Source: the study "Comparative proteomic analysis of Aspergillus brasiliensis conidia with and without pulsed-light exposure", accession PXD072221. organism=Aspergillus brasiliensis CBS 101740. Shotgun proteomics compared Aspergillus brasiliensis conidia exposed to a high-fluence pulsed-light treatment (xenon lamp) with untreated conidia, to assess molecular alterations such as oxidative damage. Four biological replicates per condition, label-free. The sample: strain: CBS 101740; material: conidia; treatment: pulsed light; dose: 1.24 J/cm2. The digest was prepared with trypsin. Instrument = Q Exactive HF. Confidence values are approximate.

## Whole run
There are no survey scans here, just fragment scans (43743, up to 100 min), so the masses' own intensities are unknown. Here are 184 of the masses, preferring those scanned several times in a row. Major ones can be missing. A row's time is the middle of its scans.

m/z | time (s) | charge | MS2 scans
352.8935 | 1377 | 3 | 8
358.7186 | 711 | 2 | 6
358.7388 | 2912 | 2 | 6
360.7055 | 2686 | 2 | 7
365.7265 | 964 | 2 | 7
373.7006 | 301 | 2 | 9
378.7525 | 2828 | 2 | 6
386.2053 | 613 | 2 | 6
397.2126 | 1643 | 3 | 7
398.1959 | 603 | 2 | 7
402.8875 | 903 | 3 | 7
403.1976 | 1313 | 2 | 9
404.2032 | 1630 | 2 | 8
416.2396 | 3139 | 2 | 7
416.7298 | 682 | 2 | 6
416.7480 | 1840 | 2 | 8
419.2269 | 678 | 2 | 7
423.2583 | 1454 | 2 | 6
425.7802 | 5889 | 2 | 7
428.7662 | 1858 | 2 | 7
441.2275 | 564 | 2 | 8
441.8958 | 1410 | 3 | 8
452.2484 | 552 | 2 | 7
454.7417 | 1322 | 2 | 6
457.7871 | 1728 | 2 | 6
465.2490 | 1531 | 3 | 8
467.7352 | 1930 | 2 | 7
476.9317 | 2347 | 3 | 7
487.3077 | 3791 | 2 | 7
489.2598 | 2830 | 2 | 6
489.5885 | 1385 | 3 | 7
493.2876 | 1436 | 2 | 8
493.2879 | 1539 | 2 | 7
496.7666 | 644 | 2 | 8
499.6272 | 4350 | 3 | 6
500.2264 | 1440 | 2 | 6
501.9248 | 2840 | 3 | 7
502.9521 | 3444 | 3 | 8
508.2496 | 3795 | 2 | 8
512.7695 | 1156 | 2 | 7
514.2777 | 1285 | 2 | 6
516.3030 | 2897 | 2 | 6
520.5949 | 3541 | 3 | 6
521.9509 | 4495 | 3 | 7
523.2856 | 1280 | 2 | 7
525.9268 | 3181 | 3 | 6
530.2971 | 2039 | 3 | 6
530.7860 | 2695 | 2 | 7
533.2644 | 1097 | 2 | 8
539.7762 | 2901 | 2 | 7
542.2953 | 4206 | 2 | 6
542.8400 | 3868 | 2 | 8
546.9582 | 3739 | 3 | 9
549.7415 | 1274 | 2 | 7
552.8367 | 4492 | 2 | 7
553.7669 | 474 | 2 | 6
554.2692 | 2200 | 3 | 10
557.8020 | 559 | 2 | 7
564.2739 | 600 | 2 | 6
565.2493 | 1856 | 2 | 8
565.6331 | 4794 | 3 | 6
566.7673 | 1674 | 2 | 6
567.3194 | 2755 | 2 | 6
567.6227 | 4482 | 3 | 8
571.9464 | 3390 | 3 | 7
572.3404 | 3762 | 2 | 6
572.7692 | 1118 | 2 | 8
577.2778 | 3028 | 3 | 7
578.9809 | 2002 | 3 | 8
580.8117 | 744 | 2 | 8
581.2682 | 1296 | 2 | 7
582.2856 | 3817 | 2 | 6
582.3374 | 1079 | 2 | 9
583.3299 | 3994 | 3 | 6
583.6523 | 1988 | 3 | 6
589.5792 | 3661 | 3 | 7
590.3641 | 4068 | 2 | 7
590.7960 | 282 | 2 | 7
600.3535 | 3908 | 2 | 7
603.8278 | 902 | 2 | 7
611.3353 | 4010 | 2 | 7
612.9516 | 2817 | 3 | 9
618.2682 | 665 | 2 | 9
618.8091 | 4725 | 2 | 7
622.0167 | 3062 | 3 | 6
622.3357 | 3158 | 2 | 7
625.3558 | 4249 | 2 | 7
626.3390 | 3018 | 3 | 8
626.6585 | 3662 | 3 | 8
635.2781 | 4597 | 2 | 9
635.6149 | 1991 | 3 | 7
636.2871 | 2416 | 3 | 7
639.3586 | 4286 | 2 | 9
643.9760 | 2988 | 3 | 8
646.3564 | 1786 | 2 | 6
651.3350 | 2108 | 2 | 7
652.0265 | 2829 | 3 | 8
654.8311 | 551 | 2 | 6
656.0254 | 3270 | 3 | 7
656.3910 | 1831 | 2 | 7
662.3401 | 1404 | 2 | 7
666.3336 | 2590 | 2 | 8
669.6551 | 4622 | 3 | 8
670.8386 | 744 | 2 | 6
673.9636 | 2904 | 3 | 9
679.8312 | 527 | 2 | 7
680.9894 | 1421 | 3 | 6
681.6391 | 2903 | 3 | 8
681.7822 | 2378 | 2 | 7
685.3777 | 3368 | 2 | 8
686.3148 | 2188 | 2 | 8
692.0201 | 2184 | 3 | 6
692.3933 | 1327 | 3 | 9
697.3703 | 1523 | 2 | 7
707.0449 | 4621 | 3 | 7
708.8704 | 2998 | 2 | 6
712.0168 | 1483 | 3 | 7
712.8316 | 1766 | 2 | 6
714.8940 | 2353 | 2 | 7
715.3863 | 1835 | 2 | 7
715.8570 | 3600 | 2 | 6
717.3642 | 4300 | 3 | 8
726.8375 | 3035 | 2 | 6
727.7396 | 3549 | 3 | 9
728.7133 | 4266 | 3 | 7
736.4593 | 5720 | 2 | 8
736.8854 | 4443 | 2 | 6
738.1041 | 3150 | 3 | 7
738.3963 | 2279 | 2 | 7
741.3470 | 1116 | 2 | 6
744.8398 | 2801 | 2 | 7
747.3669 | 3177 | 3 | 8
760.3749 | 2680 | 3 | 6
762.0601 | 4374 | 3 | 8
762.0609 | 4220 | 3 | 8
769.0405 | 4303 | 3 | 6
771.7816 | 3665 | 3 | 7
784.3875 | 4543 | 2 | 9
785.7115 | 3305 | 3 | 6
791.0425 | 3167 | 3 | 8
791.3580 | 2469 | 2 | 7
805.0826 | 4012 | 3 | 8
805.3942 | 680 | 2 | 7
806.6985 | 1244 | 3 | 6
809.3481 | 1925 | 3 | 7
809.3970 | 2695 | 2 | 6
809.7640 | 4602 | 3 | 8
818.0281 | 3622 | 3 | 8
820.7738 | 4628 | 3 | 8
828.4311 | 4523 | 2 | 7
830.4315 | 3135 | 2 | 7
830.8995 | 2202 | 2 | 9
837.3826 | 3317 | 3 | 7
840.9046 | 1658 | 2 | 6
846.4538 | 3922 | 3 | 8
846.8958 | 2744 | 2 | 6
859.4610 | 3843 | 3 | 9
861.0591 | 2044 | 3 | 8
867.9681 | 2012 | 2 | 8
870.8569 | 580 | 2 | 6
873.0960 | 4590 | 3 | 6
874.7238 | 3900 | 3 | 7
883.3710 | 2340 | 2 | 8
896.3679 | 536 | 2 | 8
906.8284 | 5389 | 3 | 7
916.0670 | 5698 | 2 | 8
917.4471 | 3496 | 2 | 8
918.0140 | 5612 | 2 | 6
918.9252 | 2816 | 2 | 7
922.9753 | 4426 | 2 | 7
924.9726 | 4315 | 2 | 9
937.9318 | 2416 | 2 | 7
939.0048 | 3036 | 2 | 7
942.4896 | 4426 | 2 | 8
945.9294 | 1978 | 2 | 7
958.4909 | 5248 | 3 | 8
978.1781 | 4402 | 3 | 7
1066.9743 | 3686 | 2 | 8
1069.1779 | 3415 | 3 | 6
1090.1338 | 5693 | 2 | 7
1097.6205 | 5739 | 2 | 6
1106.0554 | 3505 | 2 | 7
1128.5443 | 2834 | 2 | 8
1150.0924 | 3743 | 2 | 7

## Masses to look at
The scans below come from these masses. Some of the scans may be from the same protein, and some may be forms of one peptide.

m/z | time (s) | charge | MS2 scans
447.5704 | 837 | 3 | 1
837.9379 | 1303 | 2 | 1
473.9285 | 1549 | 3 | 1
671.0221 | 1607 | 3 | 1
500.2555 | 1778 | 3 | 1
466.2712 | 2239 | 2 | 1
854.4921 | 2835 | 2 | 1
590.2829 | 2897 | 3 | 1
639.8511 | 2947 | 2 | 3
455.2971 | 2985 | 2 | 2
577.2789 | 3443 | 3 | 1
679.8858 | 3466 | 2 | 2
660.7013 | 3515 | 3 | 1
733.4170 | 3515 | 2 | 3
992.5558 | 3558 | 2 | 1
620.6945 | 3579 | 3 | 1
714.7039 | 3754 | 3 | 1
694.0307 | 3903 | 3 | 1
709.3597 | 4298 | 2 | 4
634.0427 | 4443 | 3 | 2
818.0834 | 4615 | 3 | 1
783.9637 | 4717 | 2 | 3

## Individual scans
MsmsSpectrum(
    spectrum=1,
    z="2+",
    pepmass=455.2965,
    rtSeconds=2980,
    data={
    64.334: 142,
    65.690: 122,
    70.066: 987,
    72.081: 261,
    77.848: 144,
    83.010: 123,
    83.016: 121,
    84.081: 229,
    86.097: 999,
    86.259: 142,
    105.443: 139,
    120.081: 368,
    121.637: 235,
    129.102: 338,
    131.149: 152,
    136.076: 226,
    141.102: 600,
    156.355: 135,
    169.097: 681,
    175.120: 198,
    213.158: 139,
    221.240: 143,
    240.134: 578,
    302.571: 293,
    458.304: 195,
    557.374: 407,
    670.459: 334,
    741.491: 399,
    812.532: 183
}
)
Labelled peaks:
* 175.12 = y1
* 458.30 = y4
* 557.37 = y5
* 670.46 = y6
* 741.49 = y7
* 812.53 = y8
* 169.10 = b2
* 240.13 = b3
* 141.10 = a2
* 213.16 = int. IV
* 70.07 = imm(P)
* 72.08 = imm(V)
* 86.10 = imm(L/I)
Top hit: PAAIVLLGR
Assignment confidence: 99%

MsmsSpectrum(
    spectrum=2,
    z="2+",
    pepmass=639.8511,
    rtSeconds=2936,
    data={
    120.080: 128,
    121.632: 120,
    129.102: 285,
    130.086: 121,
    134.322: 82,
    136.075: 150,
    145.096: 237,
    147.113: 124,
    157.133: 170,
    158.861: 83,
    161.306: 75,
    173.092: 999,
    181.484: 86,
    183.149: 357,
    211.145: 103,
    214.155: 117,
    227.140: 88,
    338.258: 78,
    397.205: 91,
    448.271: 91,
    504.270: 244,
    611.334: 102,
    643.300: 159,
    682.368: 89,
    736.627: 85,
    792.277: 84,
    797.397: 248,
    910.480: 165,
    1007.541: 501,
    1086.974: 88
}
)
Labelled peaks:
* 147.11 = y1
* 448.27 = y4
* 611.33 = y5
* 682.37 = y6
* 797.40 = y7
* 910.48 = y8
* 1007.54 = y9
* 504.27 = y9 2+
* 173.09 = b2
* 129.10 = y1-H2O
* 130.09 = y1-NH3
* 145.10 = a2
* 397.21 = int. PLDA
* 136.08 = imm(Y)
Top hit: TAVPLDAYTISK
Assignment confidence: 99%

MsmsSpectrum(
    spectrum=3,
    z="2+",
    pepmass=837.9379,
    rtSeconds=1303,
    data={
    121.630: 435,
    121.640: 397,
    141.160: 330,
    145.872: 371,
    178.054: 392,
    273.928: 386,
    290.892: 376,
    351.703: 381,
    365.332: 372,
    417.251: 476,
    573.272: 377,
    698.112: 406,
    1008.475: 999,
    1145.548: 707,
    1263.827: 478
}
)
Labelled peaks:
* 1008.48 = y9
* 1145.55 = y10
* 573.27 = y10 2+
* 417.25 = b4
Top hit: AVVFIHPTHPADTNR
Assignment confidence: 60%

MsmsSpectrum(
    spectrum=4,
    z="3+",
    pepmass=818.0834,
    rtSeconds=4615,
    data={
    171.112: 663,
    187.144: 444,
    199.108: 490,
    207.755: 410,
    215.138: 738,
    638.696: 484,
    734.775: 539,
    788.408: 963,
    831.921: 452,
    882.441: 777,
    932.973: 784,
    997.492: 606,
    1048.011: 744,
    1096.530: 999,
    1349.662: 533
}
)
Labelled peaks:
* 788.41 = y13 2+
* 831.92 = y14 2+
* 882.44 = y15 2+
* 932.97 = y16 2+
* 997.49 = y17 2+
* 1048.01 = y18 2+
* 1096.53 = y19 2+
* 171.11 = int. PT-CO
* 199.11 = int. PT
Top hit: FLPTETTSPTFNDDLLREISR
Assignment confidence: 90%

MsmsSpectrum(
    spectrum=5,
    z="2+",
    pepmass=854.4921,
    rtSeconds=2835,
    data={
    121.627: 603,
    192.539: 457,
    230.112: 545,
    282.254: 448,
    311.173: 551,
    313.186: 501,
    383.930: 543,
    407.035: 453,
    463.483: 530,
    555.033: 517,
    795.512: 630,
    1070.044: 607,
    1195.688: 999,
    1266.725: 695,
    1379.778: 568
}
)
Labelled peaks:
* 1195.69 = y12
* 1266.73 = y13
* 1379.78 = y14
* 311.17 = b3-H2O
* 313.19 = int. QLA
Top hit: VTQLASGAQHVLALTAK
Assignment confidence: 60%

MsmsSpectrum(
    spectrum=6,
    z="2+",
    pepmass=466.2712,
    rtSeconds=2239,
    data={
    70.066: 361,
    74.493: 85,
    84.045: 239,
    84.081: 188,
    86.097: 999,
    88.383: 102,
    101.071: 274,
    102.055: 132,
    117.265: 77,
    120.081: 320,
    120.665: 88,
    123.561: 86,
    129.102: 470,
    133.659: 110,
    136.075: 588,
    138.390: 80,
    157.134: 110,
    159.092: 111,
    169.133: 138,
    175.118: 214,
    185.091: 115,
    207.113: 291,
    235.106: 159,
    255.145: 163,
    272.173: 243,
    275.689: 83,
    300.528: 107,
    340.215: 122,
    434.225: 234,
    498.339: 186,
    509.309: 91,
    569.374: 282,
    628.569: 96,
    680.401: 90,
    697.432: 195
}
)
Labelled peaks:
* 175.12 = y1
* 272.17 = y2
* 498.34 = y4
* 569.37 = y5
* 697.43 = y6
* 235.11 = b2
* 255.15 = y2-NH3
* 680.40 = y6-NH3
* 207.11 = a2
* 70.07 = imm(P)
* 84.05 = imm(Q-NH3)
* 86.10 = imm(L/I)
* 101.07 = imm(Q)
* 136.08 = imm(Y)
Top hit: AYQALLPR
Assignment confidence: 99%

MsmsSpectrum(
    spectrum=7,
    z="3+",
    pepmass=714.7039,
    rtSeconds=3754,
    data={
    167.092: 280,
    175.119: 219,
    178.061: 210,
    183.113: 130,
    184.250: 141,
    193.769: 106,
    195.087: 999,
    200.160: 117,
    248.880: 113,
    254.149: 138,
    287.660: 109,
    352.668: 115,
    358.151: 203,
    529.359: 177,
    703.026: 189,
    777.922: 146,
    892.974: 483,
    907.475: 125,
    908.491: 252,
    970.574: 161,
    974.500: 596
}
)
Labelled peaks:
* 175.12 = y1
* 529.36 = y4
* 970.57 = y8
* 777.92 = y14 2+
* 892.97 = y16 2+
* 974.50 = y17 2+
* 195.09 = b2
* 358.15 = b3
* 167.09 = a2
Top hit: GHYTEGAELVDQVVDVVRR
Assignment confidence: 90%

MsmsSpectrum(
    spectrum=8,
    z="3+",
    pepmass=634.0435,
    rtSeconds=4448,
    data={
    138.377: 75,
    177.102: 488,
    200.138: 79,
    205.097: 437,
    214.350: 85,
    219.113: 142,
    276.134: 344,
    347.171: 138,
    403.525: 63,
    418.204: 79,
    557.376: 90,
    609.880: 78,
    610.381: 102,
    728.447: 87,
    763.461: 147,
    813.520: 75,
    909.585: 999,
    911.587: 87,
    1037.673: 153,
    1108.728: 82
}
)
Labelled peaks:
* 557.38 = y5
* 909.59 = y9
* 1037.67 = y10
* 1108.73 = y11
* 763.46 = y15 2+
* 205.10 = b2
* 276.13 = b3
* 610.38 = y12-NH3 2+
* 177.10 = a2
* 200.14 = int. AK
* 219.11 = int. FA
* 347.17 = int. FAQ
Top hit: GFAVAFAQAKPAAIVLLGR
Assignment confidence: 90%

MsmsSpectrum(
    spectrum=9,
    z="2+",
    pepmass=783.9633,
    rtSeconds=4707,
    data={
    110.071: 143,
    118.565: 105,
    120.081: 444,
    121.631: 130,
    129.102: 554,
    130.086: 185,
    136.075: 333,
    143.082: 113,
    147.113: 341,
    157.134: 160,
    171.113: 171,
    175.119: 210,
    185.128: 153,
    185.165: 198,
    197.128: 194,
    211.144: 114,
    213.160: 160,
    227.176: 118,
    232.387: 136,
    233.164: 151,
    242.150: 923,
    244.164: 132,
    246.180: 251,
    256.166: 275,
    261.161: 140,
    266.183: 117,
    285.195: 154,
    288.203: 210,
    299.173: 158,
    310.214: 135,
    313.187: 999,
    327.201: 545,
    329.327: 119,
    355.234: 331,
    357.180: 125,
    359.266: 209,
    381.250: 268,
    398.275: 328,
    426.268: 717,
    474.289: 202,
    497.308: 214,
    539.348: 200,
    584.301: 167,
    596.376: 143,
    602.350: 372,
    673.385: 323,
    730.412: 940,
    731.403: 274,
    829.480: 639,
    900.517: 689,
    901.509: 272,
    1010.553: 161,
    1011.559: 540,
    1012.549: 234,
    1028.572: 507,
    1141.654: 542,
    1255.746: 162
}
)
Labelled peaks:
* 147.11 = y1
* 246.18 = y2
* 359.27 = y3
* 474.29 = y4
* 602.35 = y6
* 673.39 = y7
* 730.41 = y8
* 829.48 = y9
* 900.52 = y10
* 1028.57 = y11
* 1141.65 = y12
* 143.08 = b2
* 242.15 = b3
* 313.19 = b4
* 426.27 = b5
* 539.35 = b6
* 129.10 = y1-H2O
* 130.09 = y1-NH3
* 1010.55 = y11-H2O
* 1011.56 = y11-NH3
* 398.28 = a5
* 157.13 = int. AL-CO
* 171.11 = int. AV
* 185.13 = int. AL
* 185.17 = int. LV-CO
* 213.16 = int. LV
* 227.18 = int. LL
* 299.17 = int. QAV
* 355.23 = int. LLQ
Top hit: AAVALLQAVGAGADLVK
Assignment confidence: 99%

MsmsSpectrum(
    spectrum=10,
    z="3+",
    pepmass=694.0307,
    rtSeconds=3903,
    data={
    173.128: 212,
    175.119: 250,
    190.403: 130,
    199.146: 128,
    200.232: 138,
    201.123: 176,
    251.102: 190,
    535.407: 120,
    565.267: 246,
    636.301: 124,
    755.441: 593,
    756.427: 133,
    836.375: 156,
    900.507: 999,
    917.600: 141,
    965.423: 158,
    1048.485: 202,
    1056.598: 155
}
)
Labelled peaks:
* 175.12 = y1
* 900.51 = y8
* 565.27 = b5
* 636.30 = b6
* 836.38 = b8
* 965.42 = b9
Top hit: HDQLAAEAETLPALTLTER with an M+1 precursor
Assignment confidence: 90%

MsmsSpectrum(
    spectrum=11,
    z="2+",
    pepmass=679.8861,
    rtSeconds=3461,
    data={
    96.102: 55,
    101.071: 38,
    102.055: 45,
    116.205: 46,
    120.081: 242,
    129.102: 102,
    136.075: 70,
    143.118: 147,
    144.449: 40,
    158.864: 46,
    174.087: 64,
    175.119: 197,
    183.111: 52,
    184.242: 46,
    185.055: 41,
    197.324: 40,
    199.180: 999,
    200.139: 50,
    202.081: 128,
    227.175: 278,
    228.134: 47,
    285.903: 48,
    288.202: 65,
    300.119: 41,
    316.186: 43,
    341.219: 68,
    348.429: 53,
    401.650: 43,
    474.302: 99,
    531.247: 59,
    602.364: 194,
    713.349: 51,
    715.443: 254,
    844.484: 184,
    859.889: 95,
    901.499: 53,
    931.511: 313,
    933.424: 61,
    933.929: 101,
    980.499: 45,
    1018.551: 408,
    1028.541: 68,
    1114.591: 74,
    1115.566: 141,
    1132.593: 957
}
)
Labelled peaks:
* 175.12 = y1
* 288.20 = y2
* 474.30 = y4
* 602.36 = y5
* 715.44 = y6
* 844.48 = y7
* 931.51 = y8
* 1018.55 = y9
* 1132.59 = y10
* 227.18 = b2
* 341.22 = b3
* 1114.59 = y10-H2O
* 1115.57 = y10-NH3
* 199.18 = a2
* 174.09 = int. NS-CO
* 200.14 = int. IN-CO
* 202.08 = int. NS
* 228.13 = int. IN
* 101.07 = imm(Q)
* 102.06 = imm(E)
Top hit: LINSSEIQSVLR
Assignment confidence: 99%

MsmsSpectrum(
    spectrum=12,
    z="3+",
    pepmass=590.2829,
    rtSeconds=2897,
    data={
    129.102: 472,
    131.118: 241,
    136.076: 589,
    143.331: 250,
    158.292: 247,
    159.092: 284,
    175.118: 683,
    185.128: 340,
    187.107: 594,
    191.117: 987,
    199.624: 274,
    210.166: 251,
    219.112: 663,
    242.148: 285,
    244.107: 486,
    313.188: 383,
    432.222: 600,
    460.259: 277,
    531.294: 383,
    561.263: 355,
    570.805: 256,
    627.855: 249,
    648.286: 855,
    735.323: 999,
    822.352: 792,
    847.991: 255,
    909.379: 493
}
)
Labelled peaks:
* 175.12 = y1
* 432.22 = y3
* 561.26 = y4
* 648.29 = y5
* 735.32 = y6
* 822.35 = y7
* 909.38 = y8
* 219.11 = b2
* 460.26 = b4
* 531.29 = b5
* 191.12 = a2
* 185.13 = int. AI
* 242.15 = int. LQ
* 313.19 = int. LQA
Top hit: AFLQAIESSSSSEQER
Assignment confidence: 99%

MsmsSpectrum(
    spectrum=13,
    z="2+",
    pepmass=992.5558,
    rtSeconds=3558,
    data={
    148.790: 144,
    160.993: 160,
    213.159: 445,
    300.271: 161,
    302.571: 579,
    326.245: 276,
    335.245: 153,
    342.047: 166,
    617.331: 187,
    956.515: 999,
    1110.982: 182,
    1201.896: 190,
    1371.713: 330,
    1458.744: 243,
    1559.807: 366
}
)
Labelled peaks:
* 617.33 = y5
* 956.52 = y8
* 1371.71 = y13
* 1458.74 = y14
* 1559.81 = y15
* 213.16 = b2
* 326.25 = b3
Top hit: LVLVTSGGTTVPLENQTVR
Assignment confidence: 90%

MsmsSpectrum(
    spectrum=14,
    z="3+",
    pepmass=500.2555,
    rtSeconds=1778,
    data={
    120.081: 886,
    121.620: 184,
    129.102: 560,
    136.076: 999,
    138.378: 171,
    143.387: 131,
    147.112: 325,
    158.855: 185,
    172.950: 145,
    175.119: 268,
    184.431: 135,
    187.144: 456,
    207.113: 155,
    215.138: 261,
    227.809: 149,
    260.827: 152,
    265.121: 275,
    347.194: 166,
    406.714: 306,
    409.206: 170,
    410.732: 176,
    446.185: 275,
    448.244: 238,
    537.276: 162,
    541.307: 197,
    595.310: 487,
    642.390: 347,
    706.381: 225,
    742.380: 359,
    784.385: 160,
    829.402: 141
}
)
Labelled peaks:
* 147.11 = y1
* 347.19 = y3
* 448.24 = y4
* 595.31 = y5
* 742.38 = y6
* 829.40 = y7
* 129.10 = y1-H2O
* 215.14 = a2
* 120.08 = imm(F)
Top hit: ELKGNQSFFTAEK
Assignment confidence: 99%

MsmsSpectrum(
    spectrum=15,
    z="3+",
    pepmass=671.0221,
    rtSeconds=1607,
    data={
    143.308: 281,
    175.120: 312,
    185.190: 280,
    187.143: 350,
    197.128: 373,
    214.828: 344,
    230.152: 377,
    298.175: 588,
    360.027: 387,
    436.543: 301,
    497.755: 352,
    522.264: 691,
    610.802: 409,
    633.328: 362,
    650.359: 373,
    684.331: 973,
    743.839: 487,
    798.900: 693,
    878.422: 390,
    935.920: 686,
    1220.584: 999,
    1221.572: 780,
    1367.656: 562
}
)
Labelled peaks:
* 175.12 = y1
* 522.26 = y4
* 650.36 = y5
* 497.76 = y8 2+
* 1220.58 = y10
* 610.80 = y10 2+
* 1367.66 = y11
* 684.33 = y11 2+
* 798.90 = y13 2+
* 633.33 = y5-NH3
* 197.13 = b2-H2O
* 298.18 = b3-H2O
* 187.14 = a2
Top hit: LTTVTKFPETQN(deam)KPYSR
Assignment confidence: 80%
Competing matches: LTTVTKFPETQ(deam)NKPYSR (prob. 10%)
The fragments leave the site open.

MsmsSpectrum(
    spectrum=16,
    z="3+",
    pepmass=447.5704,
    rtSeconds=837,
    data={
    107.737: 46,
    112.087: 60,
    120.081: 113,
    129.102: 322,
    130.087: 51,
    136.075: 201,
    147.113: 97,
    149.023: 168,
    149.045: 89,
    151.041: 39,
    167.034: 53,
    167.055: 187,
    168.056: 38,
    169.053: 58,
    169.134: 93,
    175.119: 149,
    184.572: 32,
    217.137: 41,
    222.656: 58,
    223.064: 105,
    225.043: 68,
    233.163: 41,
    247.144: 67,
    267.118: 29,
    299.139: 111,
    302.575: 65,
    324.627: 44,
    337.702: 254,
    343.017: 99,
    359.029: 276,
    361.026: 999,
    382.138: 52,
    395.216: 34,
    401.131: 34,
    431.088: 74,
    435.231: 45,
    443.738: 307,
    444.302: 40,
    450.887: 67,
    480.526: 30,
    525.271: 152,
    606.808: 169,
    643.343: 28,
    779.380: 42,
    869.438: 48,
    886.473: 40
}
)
Labelled peaks:
* 175.12 = y1
* 444.30 = y3
* 222.66 = y3 2+
* 337.70 = y5 2+
* 395.22 = y6 2+
* 886.47 = y7
* 443.74 = y7 2+
* 525.27 = y8 2+
* 606.81 = y9 2+
* 869.44 = y7-NH3
* 435.23 = y7-NH3 2+
* 112.09 = imm(R-NH3)
* 136.08 = imm(Y)
Top hit: KYYPDTEIRR
Assignment confidence: 99%

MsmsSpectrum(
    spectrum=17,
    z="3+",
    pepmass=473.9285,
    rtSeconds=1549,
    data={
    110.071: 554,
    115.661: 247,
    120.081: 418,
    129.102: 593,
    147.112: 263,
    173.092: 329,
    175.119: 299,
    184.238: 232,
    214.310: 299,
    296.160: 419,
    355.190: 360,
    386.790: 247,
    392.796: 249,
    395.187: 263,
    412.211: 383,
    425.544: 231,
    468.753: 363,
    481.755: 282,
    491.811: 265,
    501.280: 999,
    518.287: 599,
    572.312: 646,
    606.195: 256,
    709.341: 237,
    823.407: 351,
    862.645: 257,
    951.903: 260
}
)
Labelled peaks:
* 175.12 = y1
* 501.28 = y4
* 572.31 = y5
* 355.19 = y6 2+
* 823.41 = y7
* 412.21 = y7 2+
* 468.75 = y8 2+
* 518.29 = y9 2+
* 296.16 = b3-H2O
* 173.09 = a2
* 110.07 = imm(H)
Top hit: EALAVINHAPTQR
Assignment confidence: 99%

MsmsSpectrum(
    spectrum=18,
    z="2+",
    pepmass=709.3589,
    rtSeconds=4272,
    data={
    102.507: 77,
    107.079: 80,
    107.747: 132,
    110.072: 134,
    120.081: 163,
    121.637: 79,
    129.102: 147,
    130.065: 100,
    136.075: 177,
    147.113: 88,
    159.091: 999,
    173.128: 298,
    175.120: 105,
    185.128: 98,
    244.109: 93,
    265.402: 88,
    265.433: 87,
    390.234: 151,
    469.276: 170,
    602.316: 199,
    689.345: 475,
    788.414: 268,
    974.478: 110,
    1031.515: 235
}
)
Labelled peaks:
* 147.11 = y1
* 390.23 = y4
* 602.32 = y6
* 689.35 = y7
* 788.41 = y8
* 1031.52 = y10
* 129.10 = y1-H2O
* 173.13 = a2
* 244.11 = int. WG
* 159.09 = imm(W)
Top hit: SLWGWVSPDATAK
Assignment confidence: 99%

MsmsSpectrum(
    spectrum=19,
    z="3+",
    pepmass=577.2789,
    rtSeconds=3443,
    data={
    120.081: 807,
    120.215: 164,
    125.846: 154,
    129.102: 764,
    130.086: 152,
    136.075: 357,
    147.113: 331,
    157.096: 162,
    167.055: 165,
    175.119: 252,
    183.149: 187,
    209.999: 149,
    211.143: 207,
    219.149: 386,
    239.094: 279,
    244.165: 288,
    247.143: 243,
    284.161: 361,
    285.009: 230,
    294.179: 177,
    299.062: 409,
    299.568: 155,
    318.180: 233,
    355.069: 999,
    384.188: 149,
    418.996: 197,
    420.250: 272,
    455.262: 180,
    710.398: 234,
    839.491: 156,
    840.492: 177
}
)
Labelled peaks: -
Top hit: unidentified

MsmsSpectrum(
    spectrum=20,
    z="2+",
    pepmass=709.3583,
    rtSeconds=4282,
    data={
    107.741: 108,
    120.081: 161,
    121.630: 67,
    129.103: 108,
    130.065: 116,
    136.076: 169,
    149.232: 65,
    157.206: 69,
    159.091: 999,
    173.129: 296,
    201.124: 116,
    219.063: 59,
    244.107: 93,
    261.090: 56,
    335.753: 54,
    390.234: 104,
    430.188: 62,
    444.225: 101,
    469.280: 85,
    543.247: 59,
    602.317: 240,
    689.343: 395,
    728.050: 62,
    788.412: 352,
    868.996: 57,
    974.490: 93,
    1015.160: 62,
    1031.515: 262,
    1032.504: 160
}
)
The same precursor as scan 18 and at about the same time. The peaks in common include scan 18's y4, y6, y7, y8 and y10.
Labelled peaks:
* 390.23 = y4
* 602.32 = y6
* 689.34 = y7
* 788.41 = y8
* 974.49 = y9
* 1031.52 = y10
* 201.12 = b2
* 444.23 = b4
* 129.10 = y1-H2O
* 173.13 = a2
* 244.11 = int. WG
* 430.19 = int. WGW
* 159.09 = imm(W)
Top hit: SLWGWVSPDATAK
Assignment confidence: 99%

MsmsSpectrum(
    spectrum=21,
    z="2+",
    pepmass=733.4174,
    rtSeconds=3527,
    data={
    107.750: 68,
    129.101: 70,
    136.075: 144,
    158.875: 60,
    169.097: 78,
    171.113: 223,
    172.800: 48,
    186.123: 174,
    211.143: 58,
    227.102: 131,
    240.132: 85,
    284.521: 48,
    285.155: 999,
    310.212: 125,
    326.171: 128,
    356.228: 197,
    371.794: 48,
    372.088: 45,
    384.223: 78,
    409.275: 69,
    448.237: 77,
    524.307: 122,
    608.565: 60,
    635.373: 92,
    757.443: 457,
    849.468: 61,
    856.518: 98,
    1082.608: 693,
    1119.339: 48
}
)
Labelled peaks:
* 448.24 = y4
* 757.44 = y7
* 856.52 = y8
* 1082.61 = y10
* 171.11 = b2
* 285.16 = b3
* 384.22 = b4
* 129.10 = y1-H2O
* 356.23 = a4
* 211.14 = int. PL
* 227.10 = int. PE
* 310.21 = int. VPL
* 326.17 = int. VPE
* 524.31 = int. PLVVD
* 635.37 = int. PEVPLV
Top hit: VANVPEVPLVVDSK
Assignment confidence: 90%

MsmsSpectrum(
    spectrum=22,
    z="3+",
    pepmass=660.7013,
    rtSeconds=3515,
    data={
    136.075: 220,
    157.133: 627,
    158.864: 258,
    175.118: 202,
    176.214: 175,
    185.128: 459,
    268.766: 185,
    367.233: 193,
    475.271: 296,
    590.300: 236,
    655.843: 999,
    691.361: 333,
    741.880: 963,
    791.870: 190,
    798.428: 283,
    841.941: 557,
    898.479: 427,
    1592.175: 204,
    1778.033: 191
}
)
Labelled peaks:
* 175.12 = y1
* 475.27 = y4
* 590.30 = y5
* 655.84 = y13 2+
* 691.36 = y14 2+
* 741.88 = y15 2+
* 798.43 = y16 2+
* 841.94 = y17 2+
* 898.48 = y18 2+
* 185.13 = b2
* 367.23 = b4-H2O
* 157.13 = a2
Top hit: AILSLTAPGAVIAPDDSGRR
Assignment confidence: 90%

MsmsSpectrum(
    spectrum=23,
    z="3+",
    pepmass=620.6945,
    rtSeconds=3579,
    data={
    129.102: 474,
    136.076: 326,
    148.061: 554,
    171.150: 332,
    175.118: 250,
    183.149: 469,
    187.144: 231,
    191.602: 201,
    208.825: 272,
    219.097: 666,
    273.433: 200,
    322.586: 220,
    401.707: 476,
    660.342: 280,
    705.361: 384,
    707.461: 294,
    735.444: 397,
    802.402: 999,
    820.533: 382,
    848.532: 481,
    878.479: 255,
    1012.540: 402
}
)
Labelled peaks:
* 175.12 = y1
* 705.36 = y7
* 802.40 = y8
* 401.71 = y8 2+
* 1012.54 = y10
* 735.44 = b7
* 848.53 = b8
* 820.53 = a8
Top hit: RPGIPTIIPIPGATTAER
Assignment confidence: 90%

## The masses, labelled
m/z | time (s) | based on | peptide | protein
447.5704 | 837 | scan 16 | KYYPDTEIRR | NAD-dependent epimerase/dehydratase domain-containing protein (A0A1L9US23)
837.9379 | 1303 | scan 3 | AVVFIHPTHPADTNR (uncertain) | 6-methylsalicylate decarboxylase (A0A1L9URW6), if the peptide is right
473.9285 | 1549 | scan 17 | EALAVINHAPTQR | RCC1-like domain-containing protein (A0A1L9UWJ0)
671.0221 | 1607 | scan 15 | LTTVTKFPETQN(deam)KPYSR (site uncertain) | 6-methylsalicylate decarboxylase (A0A1L9URW6)
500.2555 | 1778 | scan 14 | ELKGNQSFFTAEK | NAD-dependent epimerase/dehydratase domain-containing protein (A0A1L9US23)
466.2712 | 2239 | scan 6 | AYQALLPR | MET3
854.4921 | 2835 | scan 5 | VTQLASGAQHVLALTAK (uncertain) | RCC1-like domain-containing protein (A0A1L9UWJ0), if the peptide is right
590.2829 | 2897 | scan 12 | AFLQAIESSSSSEQER | Uncharacterized protein (A0A1L9U7X2)
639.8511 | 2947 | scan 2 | TAVPLDAYTISK | Uncharacterized protein (A0A1L9U7X2)
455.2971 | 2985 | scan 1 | PAAIVLLGR | Uncharacterized protein (A0A1L9U7X2)
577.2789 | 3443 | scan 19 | unassigned | -
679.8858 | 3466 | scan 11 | LINSSEIQSVLR | Large ribosomal subunit protein uL4 (A0A1L9UCZ0)
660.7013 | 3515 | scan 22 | AILSLTAPGAVIAPDDSGRR | 6-methylsalicylate decarboxylase (A0A1L9URW6)
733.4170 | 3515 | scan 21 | VANVPEVPLVVDSK | Large ribosomal subunit protein uL4 (A0A1L9UCZ0)
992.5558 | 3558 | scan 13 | LVLVTSGGTTVPLENQTVR | Uncharacterized protein (A0A1L9UUW8)
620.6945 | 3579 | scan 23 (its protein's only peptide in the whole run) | RPGIPTIIPIPGATTAER | NADP-dependent oxidoreductase domain-containing protein (A0A1L9UHT0) (rests on one peptide)
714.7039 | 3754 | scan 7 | GHYTEGAELVDQVVDVVRR | Tubulin beta chain (A0A1L9UQR6)
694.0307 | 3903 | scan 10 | HDQLAAEAETLPALTLTER with an M+1 precursor | MET3
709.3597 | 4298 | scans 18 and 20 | SLWGWVSPDATAK | NAD-dependent epimerase/dehydratase domain-containing protein (A0A1L9US23)
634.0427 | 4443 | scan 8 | GFAVAFAQAKPAAIVLLGR | Uncharacterized protein (A0A1L9U7X2)
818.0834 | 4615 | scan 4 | FLPTETTSPTFNDDLLREISR | Mannose-6-phosphate isomerase (A0A1L9UHV0)
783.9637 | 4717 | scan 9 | AAVALLQAVGAGADLVK | Large ribosomal subunit protein uL4 (A0A1L9UCZ0)

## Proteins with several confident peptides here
- Scans 1, 2, 8 and 12: 4 peptides of Uncharacterized protein (ASPBRDRAFT_78426, A0A1L9U7X2). These scans cover residues 55-73, 161-176 and 189-200 of its 306 residues.
- Scans 6 and 10: 2 peptides of Sulfate adenylyltransferase (MET3, A0A1L9V2V9). These scans cover residues 21-39 and 243-250 of its 574 residues.
- Scans 9, 11 and 21: 3 peptides of Large ribosomal subunit protein uL4 (ASPBRDRAFT_45745, A0A1L9UCZ0). These scans cover residues 101-114, 126-142 and 255-266 of its 330 residues.
- Scans 14, 16, 18 and 20: 3 peptides of NAD-dependent epimerase/dehydratase domain-containing protein (ASPBRDRAFT_39549, A0A1L9US23). These scans cover residues 240-252 and 289-311 of its 322 residues.
- Scans 15 and 22: 2 peptides of 6-methylsalicylate decarboxylase (ASPBRDRAFT_119215, A0A1L9URW6). These scans cover residues 51-70 and 219-235 of its 318 residues. Scan 3 may belong here too.